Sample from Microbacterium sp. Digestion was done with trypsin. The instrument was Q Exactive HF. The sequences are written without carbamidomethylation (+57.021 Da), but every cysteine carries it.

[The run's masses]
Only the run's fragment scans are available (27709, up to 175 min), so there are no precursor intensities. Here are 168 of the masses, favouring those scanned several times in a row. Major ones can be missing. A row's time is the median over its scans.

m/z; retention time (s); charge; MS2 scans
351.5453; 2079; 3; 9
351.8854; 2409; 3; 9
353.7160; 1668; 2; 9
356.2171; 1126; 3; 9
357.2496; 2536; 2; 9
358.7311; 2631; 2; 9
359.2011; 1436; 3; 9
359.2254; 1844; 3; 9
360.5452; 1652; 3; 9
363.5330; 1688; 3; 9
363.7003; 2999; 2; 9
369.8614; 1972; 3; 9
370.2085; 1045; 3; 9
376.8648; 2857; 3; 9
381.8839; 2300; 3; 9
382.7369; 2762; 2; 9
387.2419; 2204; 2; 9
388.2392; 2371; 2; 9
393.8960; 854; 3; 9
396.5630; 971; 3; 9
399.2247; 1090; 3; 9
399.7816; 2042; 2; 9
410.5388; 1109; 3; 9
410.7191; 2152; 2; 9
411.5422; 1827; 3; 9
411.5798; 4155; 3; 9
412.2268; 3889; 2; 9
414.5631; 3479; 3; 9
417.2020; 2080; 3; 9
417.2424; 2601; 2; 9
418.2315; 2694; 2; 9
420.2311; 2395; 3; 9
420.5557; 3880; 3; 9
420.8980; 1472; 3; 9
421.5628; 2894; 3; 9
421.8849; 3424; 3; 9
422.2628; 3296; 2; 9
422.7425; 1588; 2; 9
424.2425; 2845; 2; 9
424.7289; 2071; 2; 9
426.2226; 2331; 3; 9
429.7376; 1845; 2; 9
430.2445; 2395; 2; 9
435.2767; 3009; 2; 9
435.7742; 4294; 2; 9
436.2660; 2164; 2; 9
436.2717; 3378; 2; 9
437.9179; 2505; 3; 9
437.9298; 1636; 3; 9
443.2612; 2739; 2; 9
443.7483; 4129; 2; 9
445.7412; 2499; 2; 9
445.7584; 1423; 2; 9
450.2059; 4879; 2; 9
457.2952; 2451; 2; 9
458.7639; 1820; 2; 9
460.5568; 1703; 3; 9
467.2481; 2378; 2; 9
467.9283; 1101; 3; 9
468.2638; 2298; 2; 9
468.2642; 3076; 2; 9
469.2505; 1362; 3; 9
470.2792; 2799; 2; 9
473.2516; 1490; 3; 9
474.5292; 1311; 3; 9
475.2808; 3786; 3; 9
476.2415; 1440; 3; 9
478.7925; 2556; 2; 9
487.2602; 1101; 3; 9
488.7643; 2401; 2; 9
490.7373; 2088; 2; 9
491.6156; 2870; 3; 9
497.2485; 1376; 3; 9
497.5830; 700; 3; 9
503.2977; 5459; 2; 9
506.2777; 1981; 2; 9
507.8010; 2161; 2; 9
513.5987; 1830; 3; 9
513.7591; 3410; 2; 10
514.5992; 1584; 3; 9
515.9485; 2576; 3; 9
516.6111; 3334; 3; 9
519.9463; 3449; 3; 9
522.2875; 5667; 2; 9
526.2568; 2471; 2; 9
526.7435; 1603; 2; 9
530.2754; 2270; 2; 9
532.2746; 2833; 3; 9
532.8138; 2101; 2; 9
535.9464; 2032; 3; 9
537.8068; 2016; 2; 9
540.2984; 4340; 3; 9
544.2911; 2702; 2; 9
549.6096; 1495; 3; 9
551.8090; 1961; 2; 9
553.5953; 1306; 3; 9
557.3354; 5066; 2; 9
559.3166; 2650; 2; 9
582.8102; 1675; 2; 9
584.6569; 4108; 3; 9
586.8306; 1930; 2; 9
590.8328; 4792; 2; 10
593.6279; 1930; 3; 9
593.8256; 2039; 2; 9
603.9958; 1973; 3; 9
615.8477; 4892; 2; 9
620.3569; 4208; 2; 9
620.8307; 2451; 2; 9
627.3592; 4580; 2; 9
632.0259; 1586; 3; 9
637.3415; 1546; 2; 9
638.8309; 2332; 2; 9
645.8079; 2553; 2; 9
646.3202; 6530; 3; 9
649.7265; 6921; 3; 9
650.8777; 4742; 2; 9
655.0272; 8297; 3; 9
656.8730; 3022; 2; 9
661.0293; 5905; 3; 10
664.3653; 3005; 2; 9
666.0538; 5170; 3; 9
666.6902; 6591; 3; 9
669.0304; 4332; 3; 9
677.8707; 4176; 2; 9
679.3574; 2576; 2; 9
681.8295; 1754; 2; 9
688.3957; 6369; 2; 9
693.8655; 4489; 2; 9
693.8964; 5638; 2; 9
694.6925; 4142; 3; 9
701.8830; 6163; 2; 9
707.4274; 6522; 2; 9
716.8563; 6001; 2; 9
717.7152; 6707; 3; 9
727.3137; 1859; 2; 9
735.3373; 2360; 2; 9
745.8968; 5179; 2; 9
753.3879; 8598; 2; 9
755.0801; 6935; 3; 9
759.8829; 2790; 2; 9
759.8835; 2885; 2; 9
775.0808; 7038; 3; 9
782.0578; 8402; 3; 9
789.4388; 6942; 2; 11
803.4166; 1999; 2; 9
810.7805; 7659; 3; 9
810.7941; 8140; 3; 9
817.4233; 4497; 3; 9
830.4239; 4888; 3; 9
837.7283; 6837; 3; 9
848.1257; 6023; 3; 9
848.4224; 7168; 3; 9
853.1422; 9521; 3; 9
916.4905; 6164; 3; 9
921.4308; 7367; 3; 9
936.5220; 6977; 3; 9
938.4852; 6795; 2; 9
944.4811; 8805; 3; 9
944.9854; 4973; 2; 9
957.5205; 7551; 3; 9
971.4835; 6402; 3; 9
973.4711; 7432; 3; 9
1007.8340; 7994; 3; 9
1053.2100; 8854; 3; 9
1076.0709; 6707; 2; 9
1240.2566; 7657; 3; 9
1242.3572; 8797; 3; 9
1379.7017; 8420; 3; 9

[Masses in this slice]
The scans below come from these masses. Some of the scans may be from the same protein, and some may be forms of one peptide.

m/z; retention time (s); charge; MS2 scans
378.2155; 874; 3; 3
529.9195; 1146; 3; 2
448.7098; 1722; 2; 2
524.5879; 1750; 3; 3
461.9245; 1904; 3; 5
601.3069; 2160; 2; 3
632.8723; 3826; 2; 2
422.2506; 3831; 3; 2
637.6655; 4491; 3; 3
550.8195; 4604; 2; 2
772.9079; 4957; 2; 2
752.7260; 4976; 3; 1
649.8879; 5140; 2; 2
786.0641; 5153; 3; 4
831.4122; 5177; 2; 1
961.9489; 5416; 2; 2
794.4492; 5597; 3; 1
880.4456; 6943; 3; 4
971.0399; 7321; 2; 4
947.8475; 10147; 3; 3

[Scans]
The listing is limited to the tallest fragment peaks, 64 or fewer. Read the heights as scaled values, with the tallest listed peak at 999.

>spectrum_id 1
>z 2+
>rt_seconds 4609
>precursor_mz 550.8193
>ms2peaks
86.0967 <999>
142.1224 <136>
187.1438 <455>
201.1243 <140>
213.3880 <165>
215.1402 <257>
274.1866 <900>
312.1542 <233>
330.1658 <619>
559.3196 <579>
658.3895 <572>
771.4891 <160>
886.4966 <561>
Explained peaks:
y2: 274.1866
y5: 559.3196
y6: 658.3895
y8: 886.4966
b2: 215.1402
b3: 330.1658
b3-H2O: 312.1542
a2: 187.1438
imm(L/I): 86.0967
Candidate: LTDIVGLDVR
Match confidence: high
Next best: none found
Protein: 3-hydroxyacyl-CoA dehydrogenase family protein (PWF71_05105, A0AAJ6AQP4, Microbacterium maritypicum)

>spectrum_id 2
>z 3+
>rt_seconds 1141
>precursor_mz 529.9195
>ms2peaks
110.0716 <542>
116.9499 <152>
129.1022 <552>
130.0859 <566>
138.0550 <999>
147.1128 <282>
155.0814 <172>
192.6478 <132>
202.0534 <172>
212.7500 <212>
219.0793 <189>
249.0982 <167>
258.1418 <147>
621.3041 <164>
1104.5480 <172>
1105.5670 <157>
Explained peaks:
y1: 147.1128
y9: 1104.5480
y10(2+): 621.3041
b2: 219.0793
y1-H2O: 129.1022
y1-NH3: 130.0859
y2-H2O: 258.1418
b2-CH4SO: 155.0814
imm(H): 110.0716
Candidate: AM(ox)QHEVEDRLSEK
Match confidence: fairly high
Next best: none found
Protein: ATP-dependent Clp protease ATP-binding protein (F6W70_02015, A0A4Y4BBA9, Microbacterium maritypicum)

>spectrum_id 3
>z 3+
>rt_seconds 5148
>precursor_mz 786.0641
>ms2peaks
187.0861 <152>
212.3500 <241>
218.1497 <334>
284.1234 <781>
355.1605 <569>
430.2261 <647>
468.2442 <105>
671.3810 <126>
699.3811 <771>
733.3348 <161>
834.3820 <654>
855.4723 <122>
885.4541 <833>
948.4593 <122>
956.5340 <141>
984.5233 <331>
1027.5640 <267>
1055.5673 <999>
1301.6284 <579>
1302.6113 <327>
Explained peaks:
y2: 218.1497
y4: 430.2261
y7: 733.3348
y8: 834.3820
y13: 1301.6284
b7: 699.3811
b8: 885.4541
b9: 984.5233
b10: 1055.5673
a7: 671.3810
a9: 956.5340
a10: 1027.5640
int. PAD: 284.1234
int. APAD: 355.1605
int. PADAI: 468.2442
Candidate: RGEGVSIWVAPADAITTSDPDAK
Match confidence: fairly high
Next best: none found
Protein: 1,2-phenylacetyl-CoA epoxidase subunit B (paaB, A0ACD4B9L8, Microbacterium maritypicum)

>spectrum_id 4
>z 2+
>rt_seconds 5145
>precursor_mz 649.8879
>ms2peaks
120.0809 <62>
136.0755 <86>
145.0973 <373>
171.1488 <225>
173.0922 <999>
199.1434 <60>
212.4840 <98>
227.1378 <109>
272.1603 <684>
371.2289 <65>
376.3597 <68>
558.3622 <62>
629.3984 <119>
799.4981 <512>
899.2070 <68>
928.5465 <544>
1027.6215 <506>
Explained peaks:
y5: 558.3622
y6: 629.3984
y8: 799.4981
y9: 928.5465
y10: 1027.6215
b2: 173.0922
b3: 272.1603
b4: 371.2289
a2: 145.0973
int. VV-CO: 171.1488
int. VV: 199.1434
Candidate: TAVVEGLAQAIVK
Match confidence: high
Next best: none found
Protein: ATP-dependent Clp protease ATP-binding protein (F6W70_02015, A0A4Y4BBA9, Microbacterium maritypicum)

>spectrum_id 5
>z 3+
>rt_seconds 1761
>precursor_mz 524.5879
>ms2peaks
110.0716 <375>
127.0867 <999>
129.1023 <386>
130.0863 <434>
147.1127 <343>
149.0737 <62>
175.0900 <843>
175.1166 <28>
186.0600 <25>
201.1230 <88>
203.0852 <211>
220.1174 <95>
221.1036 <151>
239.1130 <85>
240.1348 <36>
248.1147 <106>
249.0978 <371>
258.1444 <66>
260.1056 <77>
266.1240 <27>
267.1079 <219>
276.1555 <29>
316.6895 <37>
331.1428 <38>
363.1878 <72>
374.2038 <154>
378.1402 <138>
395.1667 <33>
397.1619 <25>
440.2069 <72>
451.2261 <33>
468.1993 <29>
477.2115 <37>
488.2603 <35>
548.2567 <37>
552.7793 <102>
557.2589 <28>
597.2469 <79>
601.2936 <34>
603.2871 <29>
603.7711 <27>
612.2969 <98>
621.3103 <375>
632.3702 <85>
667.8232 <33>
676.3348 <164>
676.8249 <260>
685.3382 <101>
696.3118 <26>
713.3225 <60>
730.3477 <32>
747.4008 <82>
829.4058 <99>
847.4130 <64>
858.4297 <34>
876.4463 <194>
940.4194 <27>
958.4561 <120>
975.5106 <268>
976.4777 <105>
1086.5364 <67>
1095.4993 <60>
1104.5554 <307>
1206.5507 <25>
Against scan 2, the neutral mass is about 15.99 Da lighter. The peaks in common include that scan's y1, y9 and y10(2+). Moved by the same mass: scan 2's b2 to 203.0852.
Explained peaks:
y1: 147.1127
y2: 276.1555
y3: 363.1878
y5: 632.3702
y5(2+): 316.6895
y6: 747.4008
y6(2+): 374.2038
y7: 876.4463
y8: 975.5106
y8(2+): 488.2603
y9: 1104.5554
y9(2+): 552.7793
y10(2+): 621.3103
y11(2+): 685.3382
b2: 203.0852
b3: 331.1428
b4: 468.1993
b5: 597.2469
b6: 696.3118
b12(2+): 713.3225
y1-H2O: 129.1023
y1-NH3: 130.0863
y2-H2O: 258.1444
y7-H2O: 858.4297
y9-H2O: 1086.5364
y10-H2O(2+): 612.2969
y11-H2O(2+): 676.3348
y11-NH3(2+): 676.8249
a2: 175.0900
a4: 440.2069
int. LS: 201.1230
int. HE-CO: 239.1130
int. HE-H2O: 249.0978
int. MQ: 260.1056
int. QH: 266.1240
int. HE: 267.1079
int. QHE: 395.1667
imm(H): 110.0716
Candidate: AMQHEVEDRLSEK
Match confidence: high
Next best: none found
Protein: ATP-dependent Clp protease ATP-binding protein (F6W70_02015, A0A4Y4BBA9, Microbacterium maritypicum)

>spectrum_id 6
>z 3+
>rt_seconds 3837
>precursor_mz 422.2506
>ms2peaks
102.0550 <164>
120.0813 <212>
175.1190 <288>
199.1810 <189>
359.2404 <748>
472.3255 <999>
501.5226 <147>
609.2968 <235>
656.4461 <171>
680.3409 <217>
Explained peaks:
y1: 175.1190
y3: 359.2404
y4: 472.3255
y6: 656.4461
b6: 609.2968
b7: 680.3409
imm(E): 102.0550
Candidate: HAVATEALLLAR
Match confidence: fairly high
Next best: none found
Protein: Dipeptidase (NMQ05_07270, A0ACD4B9U6, Microbacterium maritypicum)

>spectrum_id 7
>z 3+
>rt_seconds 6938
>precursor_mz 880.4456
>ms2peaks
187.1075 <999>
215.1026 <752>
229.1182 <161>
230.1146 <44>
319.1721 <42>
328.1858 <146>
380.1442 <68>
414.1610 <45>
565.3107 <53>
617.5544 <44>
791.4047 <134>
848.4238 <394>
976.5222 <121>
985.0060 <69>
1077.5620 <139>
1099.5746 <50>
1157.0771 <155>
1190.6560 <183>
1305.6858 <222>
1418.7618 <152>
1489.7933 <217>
Explained peaks:
y3: 319.1721
y5: 565.3107
y7: 791.4047
y8: 848.4238
y9: 976.5222
y10: 1077.5620
y11: 1190.6560
y12: 1305.6858
y13: 1418.7618
y14: 1489.7933
b2: 215.1026
b3: 328.1858
a2: 187.1075
int. ID: 229.1182
int. TQ: 230.1146
int. SYE: 380.1442
Candidate: DVIDTQSYEVALDLTKGPEVFGSR
Match confidence: high
Next best: none found
Protein: Aminopeptidase N (pepN, A0AAD4A065, Microbacterium maritypicum)

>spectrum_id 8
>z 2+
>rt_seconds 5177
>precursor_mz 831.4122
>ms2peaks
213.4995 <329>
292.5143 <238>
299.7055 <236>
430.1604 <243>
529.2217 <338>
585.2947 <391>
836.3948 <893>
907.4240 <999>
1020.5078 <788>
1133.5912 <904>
Explained peaks:
y8: 836.3948
y9: 907.4240
y10: 1020.5078
y11: 1133.5912
b6: 529.2217
Candidate: AGDADVILAGGVESMTR
Match confidence: fairly high
Next best: none found
Protein: Putative beta-ketoadipyl-CoA thiolase (MLI01_12680, A0A4Y4B8Z9, Microbacterium maritypicum)

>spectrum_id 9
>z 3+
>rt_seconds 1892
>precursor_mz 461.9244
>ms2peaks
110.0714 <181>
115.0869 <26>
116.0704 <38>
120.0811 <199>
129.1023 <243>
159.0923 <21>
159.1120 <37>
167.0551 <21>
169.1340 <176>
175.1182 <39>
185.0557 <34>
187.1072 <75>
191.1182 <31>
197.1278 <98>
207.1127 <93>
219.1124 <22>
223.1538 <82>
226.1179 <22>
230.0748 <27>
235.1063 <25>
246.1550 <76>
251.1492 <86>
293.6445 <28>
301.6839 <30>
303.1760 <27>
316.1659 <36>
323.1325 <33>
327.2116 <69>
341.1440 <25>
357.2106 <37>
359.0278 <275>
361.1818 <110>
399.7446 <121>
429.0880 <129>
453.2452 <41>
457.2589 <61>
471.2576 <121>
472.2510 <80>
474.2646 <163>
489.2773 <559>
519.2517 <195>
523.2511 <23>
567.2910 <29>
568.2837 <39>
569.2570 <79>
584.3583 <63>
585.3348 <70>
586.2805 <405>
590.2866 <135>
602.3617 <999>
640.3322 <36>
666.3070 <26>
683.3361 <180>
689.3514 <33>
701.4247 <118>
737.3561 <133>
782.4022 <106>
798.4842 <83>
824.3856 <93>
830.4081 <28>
Explained peaks:
y4: 489.2773
y5: 602.3617
y5(2+): 301.6839
y6: 701.4247
y7: 798.4842
y7(2+): 399.7446
y8(2+): 457.2589
b2: 230.0748
b4: 471.2576
b5: 586.2805
b5(2+): 293.6445
b6: 683.3361
b7: 782.4022
y1-H2O: 129.1023
y4-NH3: 472.2510
y5-H2O: 584.3583
y5-NH3: 585.3348
b3-NH3: 341.1440
b4-H2O: 453.2452
b5-NH3: 569.2570
b6-NH3: 666.3070
int. PV-CO: 169.1340
int. PV: 197.1278
int. IGR: 327.2116
int. KLD: 357.2106
Candidate: DNKLDPVIGREK
Match confidence: high
Next best: none found
Protein: ATP-dependent Clp protease ATP-binding protein (F6W70_02015, A0A4Y4BBA9, Microbacterium maritypicum)
Probably mixed in: VSFASEAGR [z=2] - y1 175.1182, b2 187.1072, y3 303.1760, y5 519.2517, y6 590.2866, y7 737.3561, y8 824.3856

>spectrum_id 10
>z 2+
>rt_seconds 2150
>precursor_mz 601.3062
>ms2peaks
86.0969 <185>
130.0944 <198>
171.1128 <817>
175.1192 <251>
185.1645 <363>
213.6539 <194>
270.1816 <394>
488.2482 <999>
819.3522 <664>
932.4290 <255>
Explained peaks:
y1: 175.1192
y4: 488.2482
y7: 819.3522
y8: 932.4290
b2: 171.1128
b3: 270.1816
imm(L/I): 86.0969
Candidate: AVVIESDPESR
Match confidence: high
Next best: none found
Protein: AAA family ATPase (MLI01_05910, A0A4Y4B258, Microbacterium maritypicum)

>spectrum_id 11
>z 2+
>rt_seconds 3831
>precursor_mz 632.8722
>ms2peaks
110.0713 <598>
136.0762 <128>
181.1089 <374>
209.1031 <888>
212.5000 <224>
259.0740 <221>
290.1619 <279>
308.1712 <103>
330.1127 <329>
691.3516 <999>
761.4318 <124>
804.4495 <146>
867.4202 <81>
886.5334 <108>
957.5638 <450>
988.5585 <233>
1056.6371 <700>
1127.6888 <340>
Explained peaks:
y8: 886.5334
y9: 957.5638
y10: 1056.6371
b2: 209.1031
b3: 308.1712
b3-H2O: 290.1619
a2: 181.1089
imm(H): 110.0713
Candidate: HAVATEALLLAR
Match confidence: fairly high
Next best: none found
Protein: Dipeptidase (NMQ05_07270, A0ACD4B9U6, Microbacterium maritypicum)

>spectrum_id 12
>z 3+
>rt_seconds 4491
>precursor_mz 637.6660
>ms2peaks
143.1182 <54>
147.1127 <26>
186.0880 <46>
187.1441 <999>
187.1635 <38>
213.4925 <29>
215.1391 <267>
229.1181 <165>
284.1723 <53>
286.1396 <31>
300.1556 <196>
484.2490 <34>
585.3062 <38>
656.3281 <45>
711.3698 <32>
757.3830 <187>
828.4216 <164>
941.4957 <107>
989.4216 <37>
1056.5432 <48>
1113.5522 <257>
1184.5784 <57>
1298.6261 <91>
Explained peaks:
y1: 147.1127
y2: 284.1723
y4: 484.2490
y5: 585.3062
y6: 656.3281
y7: 757.3830
y8: 828.4216
y9: 941.4957
y10: 1056.5432
y11: 1113.5522
y12: 1184.5784
y13: 1298.6261
b2: 215.1391
a2: 187.1441
int. NA: 186.0880
int. ID: 229.1181
int. DAV: 286.1396
int. IDA: 300.1556
Candidate: TIIDAVNAGDLATATAEHK
Match confidence: high
Next best: none found
Protein: 4-hydroxy-tetrahydrodipicolinate synthase (dapA, A0ACD4B237, Microbacterium maritypicum)

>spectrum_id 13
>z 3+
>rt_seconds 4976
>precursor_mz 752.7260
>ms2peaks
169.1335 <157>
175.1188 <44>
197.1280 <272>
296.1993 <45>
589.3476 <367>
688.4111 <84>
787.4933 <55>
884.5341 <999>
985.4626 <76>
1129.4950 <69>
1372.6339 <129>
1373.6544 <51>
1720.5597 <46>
Explained peaks:
y1: 175.1188
y5: 589.3476
y6: 688.4111
y7: 787.4933
y8: 884.5341
b9: 985.4626
b11: 1129.4950
b14: 1372.6339
int. PV-CO: 169.1335
int. PV: 197.1280
int. PVV: 296.1993
Candidate: IDDALRGEDSGATAPVVPAFVR
Match confidence: fairly high
Next best: none found
Protein: Phosphoenolpyruvate carboxylase (ppc, A0A4Y4BB56, Microbacterium maritypicum)

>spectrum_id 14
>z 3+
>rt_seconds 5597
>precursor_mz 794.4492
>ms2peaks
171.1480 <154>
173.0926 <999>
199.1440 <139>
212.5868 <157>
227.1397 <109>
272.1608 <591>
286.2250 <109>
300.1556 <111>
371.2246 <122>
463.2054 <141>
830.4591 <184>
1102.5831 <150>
Relative to scan 4, the neutral mass is about 1082.56 Da heavier. Recurring here: that scan's b2, b3 and b4.
Explained peaks:
y7: 830.4591
b2: 173.0926
b3: 272.1608
b4: 371.2246
int. VV-CO: 171.1480
int. VV: 199.1440
int. EGL: 300.1556
Candidate: TAVVEGLAQAIVKGDVPETLKDK
Match confidence: low
Next best: none found
Protein: ATP-dependent Clp protease ATP-binding protein (F6W70_02015, A0A4Y4BBA9, Microbacterium maritypicum), if the peptide is right

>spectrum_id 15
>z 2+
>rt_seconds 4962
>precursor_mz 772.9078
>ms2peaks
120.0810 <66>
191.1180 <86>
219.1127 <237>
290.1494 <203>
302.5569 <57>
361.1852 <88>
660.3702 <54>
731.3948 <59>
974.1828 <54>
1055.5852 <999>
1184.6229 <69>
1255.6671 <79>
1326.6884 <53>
Explained peaks:
y6: 660.3702
y7: 731.3948
y10: 1055.5852
y11: 1184.6229
y12: 1255.6671
y13: 1326.6884
b2: 219.1127
b3: 290.1494
b4: 361.1852
a2: 191.1180
imm(F): 120.0810
Candidate: FAAAEPNLAAELATR
Match confidence: fairly high
Next best: none found
Protein: Phosphoenolpyruvate carboxylase (ppc, A0A4Y4BB56, Microbacterium maritypicum)

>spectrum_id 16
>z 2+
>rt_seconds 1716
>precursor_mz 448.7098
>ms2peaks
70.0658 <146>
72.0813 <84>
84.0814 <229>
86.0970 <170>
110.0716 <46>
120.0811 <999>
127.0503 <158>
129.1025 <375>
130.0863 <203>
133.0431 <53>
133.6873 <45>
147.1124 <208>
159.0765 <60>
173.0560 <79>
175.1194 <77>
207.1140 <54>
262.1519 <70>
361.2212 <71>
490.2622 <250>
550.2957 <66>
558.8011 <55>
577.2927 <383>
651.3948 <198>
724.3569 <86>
Explained peaks:
y1: 175.1194
y2: 262.1519
y3: 361.2212
y4: 490.2622
y5: 577.2927
y6: 724.3569
b2: 173.0560
imm(V): 72.0813
imm(F): 120.0811
Candidate: GDFSEVSR
Match confidence: high
Next best: none found
Protein: 4-hydroxy-tetrahydrodipicolinate synthase (dapA, A0ACD4B237, Microbacterium maritypicum)

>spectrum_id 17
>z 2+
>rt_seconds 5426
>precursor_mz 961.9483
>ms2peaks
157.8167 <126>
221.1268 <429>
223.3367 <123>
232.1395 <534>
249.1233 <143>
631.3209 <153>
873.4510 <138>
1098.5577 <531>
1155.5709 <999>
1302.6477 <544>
Explained peaks:
y2: 232.1395
y7: 631.3209
y9: 873.4510
y11: 1098.5577
y12: 1155.5709
y13: 1302.6477
b2: 249.1233
a2: 221.1268
Candidate: TFEDQFGPQLEAAAADGR
Match confidence: fairly high
Next best: none found
Protein: DsbA family protein (NMQ05_14485, A0ACD4B497, Microbacterium maritypicum)

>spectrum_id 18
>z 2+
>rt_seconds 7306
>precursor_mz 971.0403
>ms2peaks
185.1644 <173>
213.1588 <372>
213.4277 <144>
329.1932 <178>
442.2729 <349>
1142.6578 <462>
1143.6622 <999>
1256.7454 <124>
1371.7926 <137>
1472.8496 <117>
Explained peaks:
y3: 329.1932
y4: 442.2729
y10: 1142.6578
b2: 213.1588
a2: 185.1644
Candidate: LVADATDLPVILYDIPGR
Match confidence: low
Next best: none found
Protein: 4-hydroxy-tetrahydrodipicolinate synthase (dapA, A0ACD4B237, Microbacterium maritypicum), if the peptide is right

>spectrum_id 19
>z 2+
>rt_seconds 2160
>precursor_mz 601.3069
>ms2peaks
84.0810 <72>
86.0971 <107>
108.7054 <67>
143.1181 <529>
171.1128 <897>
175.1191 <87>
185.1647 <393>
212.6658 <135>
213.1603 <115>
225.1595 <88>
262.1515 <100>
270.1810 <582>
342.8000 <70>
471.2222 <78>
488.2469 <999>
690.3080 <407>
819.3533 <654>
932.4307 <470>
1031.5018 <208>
Same precursor as scan 10 and at about the same time. The peaks in common include that scan's b2, b3, y1, y4, y7 and y8.
Explained peaks:
y1: 175.1191
y2: 262.1515
y4: 488.2469
y6: 690.3080
y7: 819.3533
y8: 932.4307
y9: 1031.5018
b2: 171.1128
b3: 270.1810
y4-NH3: 471.2222
a2: 143.1181
int. VI-CO: 185.1647
int. VI: 213.1603
imm(L/I): 86.0971
Candidate: AVVIESDPESR
Match confidence: high
Next best: none found
Protein: AAA family ATPase (MLI01_05910, A0A4Y4B258, Microbacterium maritypicum)

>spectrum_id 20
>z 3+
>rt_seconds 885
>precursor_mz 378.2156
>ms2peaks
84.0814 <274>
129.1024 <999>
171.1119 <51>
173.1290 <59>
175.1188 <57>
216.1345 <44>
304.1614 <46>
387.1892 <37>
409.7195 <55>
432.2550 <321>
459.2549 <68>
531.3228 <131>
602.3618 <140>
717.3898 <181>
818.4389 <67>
Explained peaks:
y1: 175.1188
y2: 304.1614
y3: 432.2550
y4: 531.3228
y5: 602.3618
y6: 717.3898
y7: 818.4389
y7(2+): 409.7195
y8(2+): 459.2549
b2: 216.1345
int. AV: 171.1119
int. VTDA: 387.1892
imm(K-NH3): 84.0814
Candidate: SKVTDAVKER
Match confidence: high
Next best: none found
Protein: Aminopeptidase N (pepN, A0AAD4A065, Microbacterium maritypicum)

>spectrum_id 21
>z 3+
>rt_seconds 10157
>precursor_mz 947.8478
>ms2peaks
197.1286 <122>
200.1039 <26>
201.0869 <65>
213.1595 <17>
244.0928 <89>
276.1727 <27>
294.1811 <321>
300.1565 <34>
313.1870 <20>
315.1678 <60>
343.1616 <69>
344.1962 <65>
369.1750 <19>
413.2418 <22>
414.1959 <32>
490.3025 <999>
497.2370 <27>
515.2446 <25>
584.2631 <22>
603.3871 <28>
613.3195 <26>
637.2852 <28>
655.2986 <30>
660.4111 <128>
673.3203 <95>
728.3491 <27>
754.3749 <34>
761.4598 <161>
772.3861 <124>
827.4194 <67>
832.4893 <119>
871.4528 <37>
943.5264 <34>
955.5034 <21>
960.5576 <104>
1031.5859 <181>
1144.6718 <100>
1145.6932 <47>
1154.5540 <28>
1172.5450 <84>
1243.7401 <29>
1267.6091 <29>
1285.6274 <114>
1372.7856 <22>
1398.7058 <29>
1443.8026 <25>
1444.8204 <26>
Explained peaks:
y2: 294.1811
y3(2+): 197.1286
y4: 490.3025
y5: 603.3871
y6: 660.4111
y7: 761.4598
y8: 832.4893
y9: 960.5576
y10: 1031.5859
y11: 1144.6718
y12: 1243.7401
y13: 1372.7856
b3: 244.0928
b4: 343.1616
b5: 414.1959
b6: 515.2446
b8: 673.3203
b9: 772.3861
b10: 871.4528
b13: 1172.5450
b14: 1285.6274
b15: 1398.7058
y2-H2O: 276.1727
y9-NH3: 943.5264
b6-H2O: 497.2370
b7-H2O: 584.2631
b8-H2O: 655.2986
b9-H2O: 754.3749
b14-H2O: 1267.6091
a4: 315.1678
int. AQ: 200.1039
int. AE: 201.0869
int. VL: 213.1595
int. EGL: 300.1565
int. LAQ: 313.1870
int. PVF: 344.1962
int. EGLI: 413.2418
Candidate: AGDVATSAVVDEGLIAEVLAQATGIPVFK
Match confidence: high
Next best: none found
Protein: ATP-dependent Clp protease ATP-binding protein (F6W70_02015, A0A4Y4BBA9, Microbacterium maritypicum)

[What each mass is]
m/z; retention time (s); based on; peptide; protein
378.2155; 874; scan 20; SKVTDAVKER; pepN
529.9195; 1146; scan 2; AM(ox)QHEVEDRLSEK; ATP-dependent Clp protease ATP-binding protein (A0A4Y4BBA9)
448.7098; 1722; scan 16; GDFSEVSR; dapA
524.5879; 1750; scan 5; AMQHEVEDRLSEK; ATP-dependent Clp protease ATP-binding protein (A0A4Y4BBA9)
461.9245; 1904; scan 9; DNKLDPVIGREK; ATP-dependent Clp protease ATP-binding protein (A0A4Y4BBA9)
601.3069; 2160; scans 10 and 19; AVVIESDPESR; AAA family ATPase (A0A4Y4B258)
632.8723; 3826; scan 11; HAVATEALLLAR; Dipeptidase (A0ACD4B9U6)
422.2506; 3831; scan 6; HAVATEALLLAR; Dipeptidase (A0ACD4B9U6)
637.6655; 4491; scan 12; TIIDAVNAGDLATATAEHK; dapA
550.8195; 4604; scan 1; LTDIVGLDVR; 3-hydroxyacyl-CoA dehydrogenase family protein (A0AAJ6AQP4)
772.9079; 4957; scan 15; FAAAEPNLAAELATR; ppc
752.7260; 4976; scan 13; IDDALRGEDSGATAPVVPAFVR; ppc
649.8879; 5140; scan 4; TAVVEGLAQAIVK; ATP-dependent Clp protease ATP-binding protein (A0A4Y4BBA9)
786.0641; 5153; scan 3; RGEGVSIWVAPADAITTSDPDAK; paaB
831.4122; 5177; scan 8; AGDADVILAGGVESMTR; Putative beta-ketoadipyl-CoA thiolase (A0A4Y4B8Z9)
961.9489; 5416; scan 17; TFEDQFGPQLEAAAADGR; DsbA family protein (A0ACD4B497)
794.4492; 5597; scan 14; TAVVEGLAQAIVKGDVPETLKDK (uncertain); ATP-dependent Clp protease ATP-binding protein (A0A4Y4BBA9), if the peptide is right
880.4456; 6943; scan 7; DVIDTQSYEVALDLTKGPEVFGSR; pepN
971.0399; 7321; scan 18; LVADATDLPVILYDIPGR (uncertain); dapA, if the peptide is right
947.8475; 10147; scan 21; AGDVATSAVVDEGLIAEVLAQATGIPVFK; ATP-dependent Clp protease ATP-binding protein (A0A4Y4BBA9)

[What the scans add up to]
- Scans 2, 4, 5, 9 and 21: 4 peptides of ATP-dependent Clp protease ATP-binding protein (F6W70_02015, A0A4Y4BBA9, Microbacterium maritypicum). These scans cover residues 184-195, 223-235, 470-498 and 776-788 of its 844 residues. Scan 14 may belong here too.
- Scans 7 and 20: 2 peptides of Aminopeptidase N (pepN, A0AAD4A065, Microbacterium maritypicum). These scans cover residues 16-39 and 285-294 of its 850 residues.
- Scans 12 and 16: 2 peptides of 4-hydroxy-tetrahydrodipicolinate synthase (dapA, A0ACD4B237, Microbacterium maritypicum). These scans cover residues 171-178 and 220-238 of its 325 residues. Scan 18 may belong here too.
- Scans 13 and 15: 2 peptides of Phosphoenolpyruvate carboxylase (ppc, A0A4Y4BB56, Microbacterium maritypicum). These scans cover residues 253-274 and 340-354 of its 897 residues.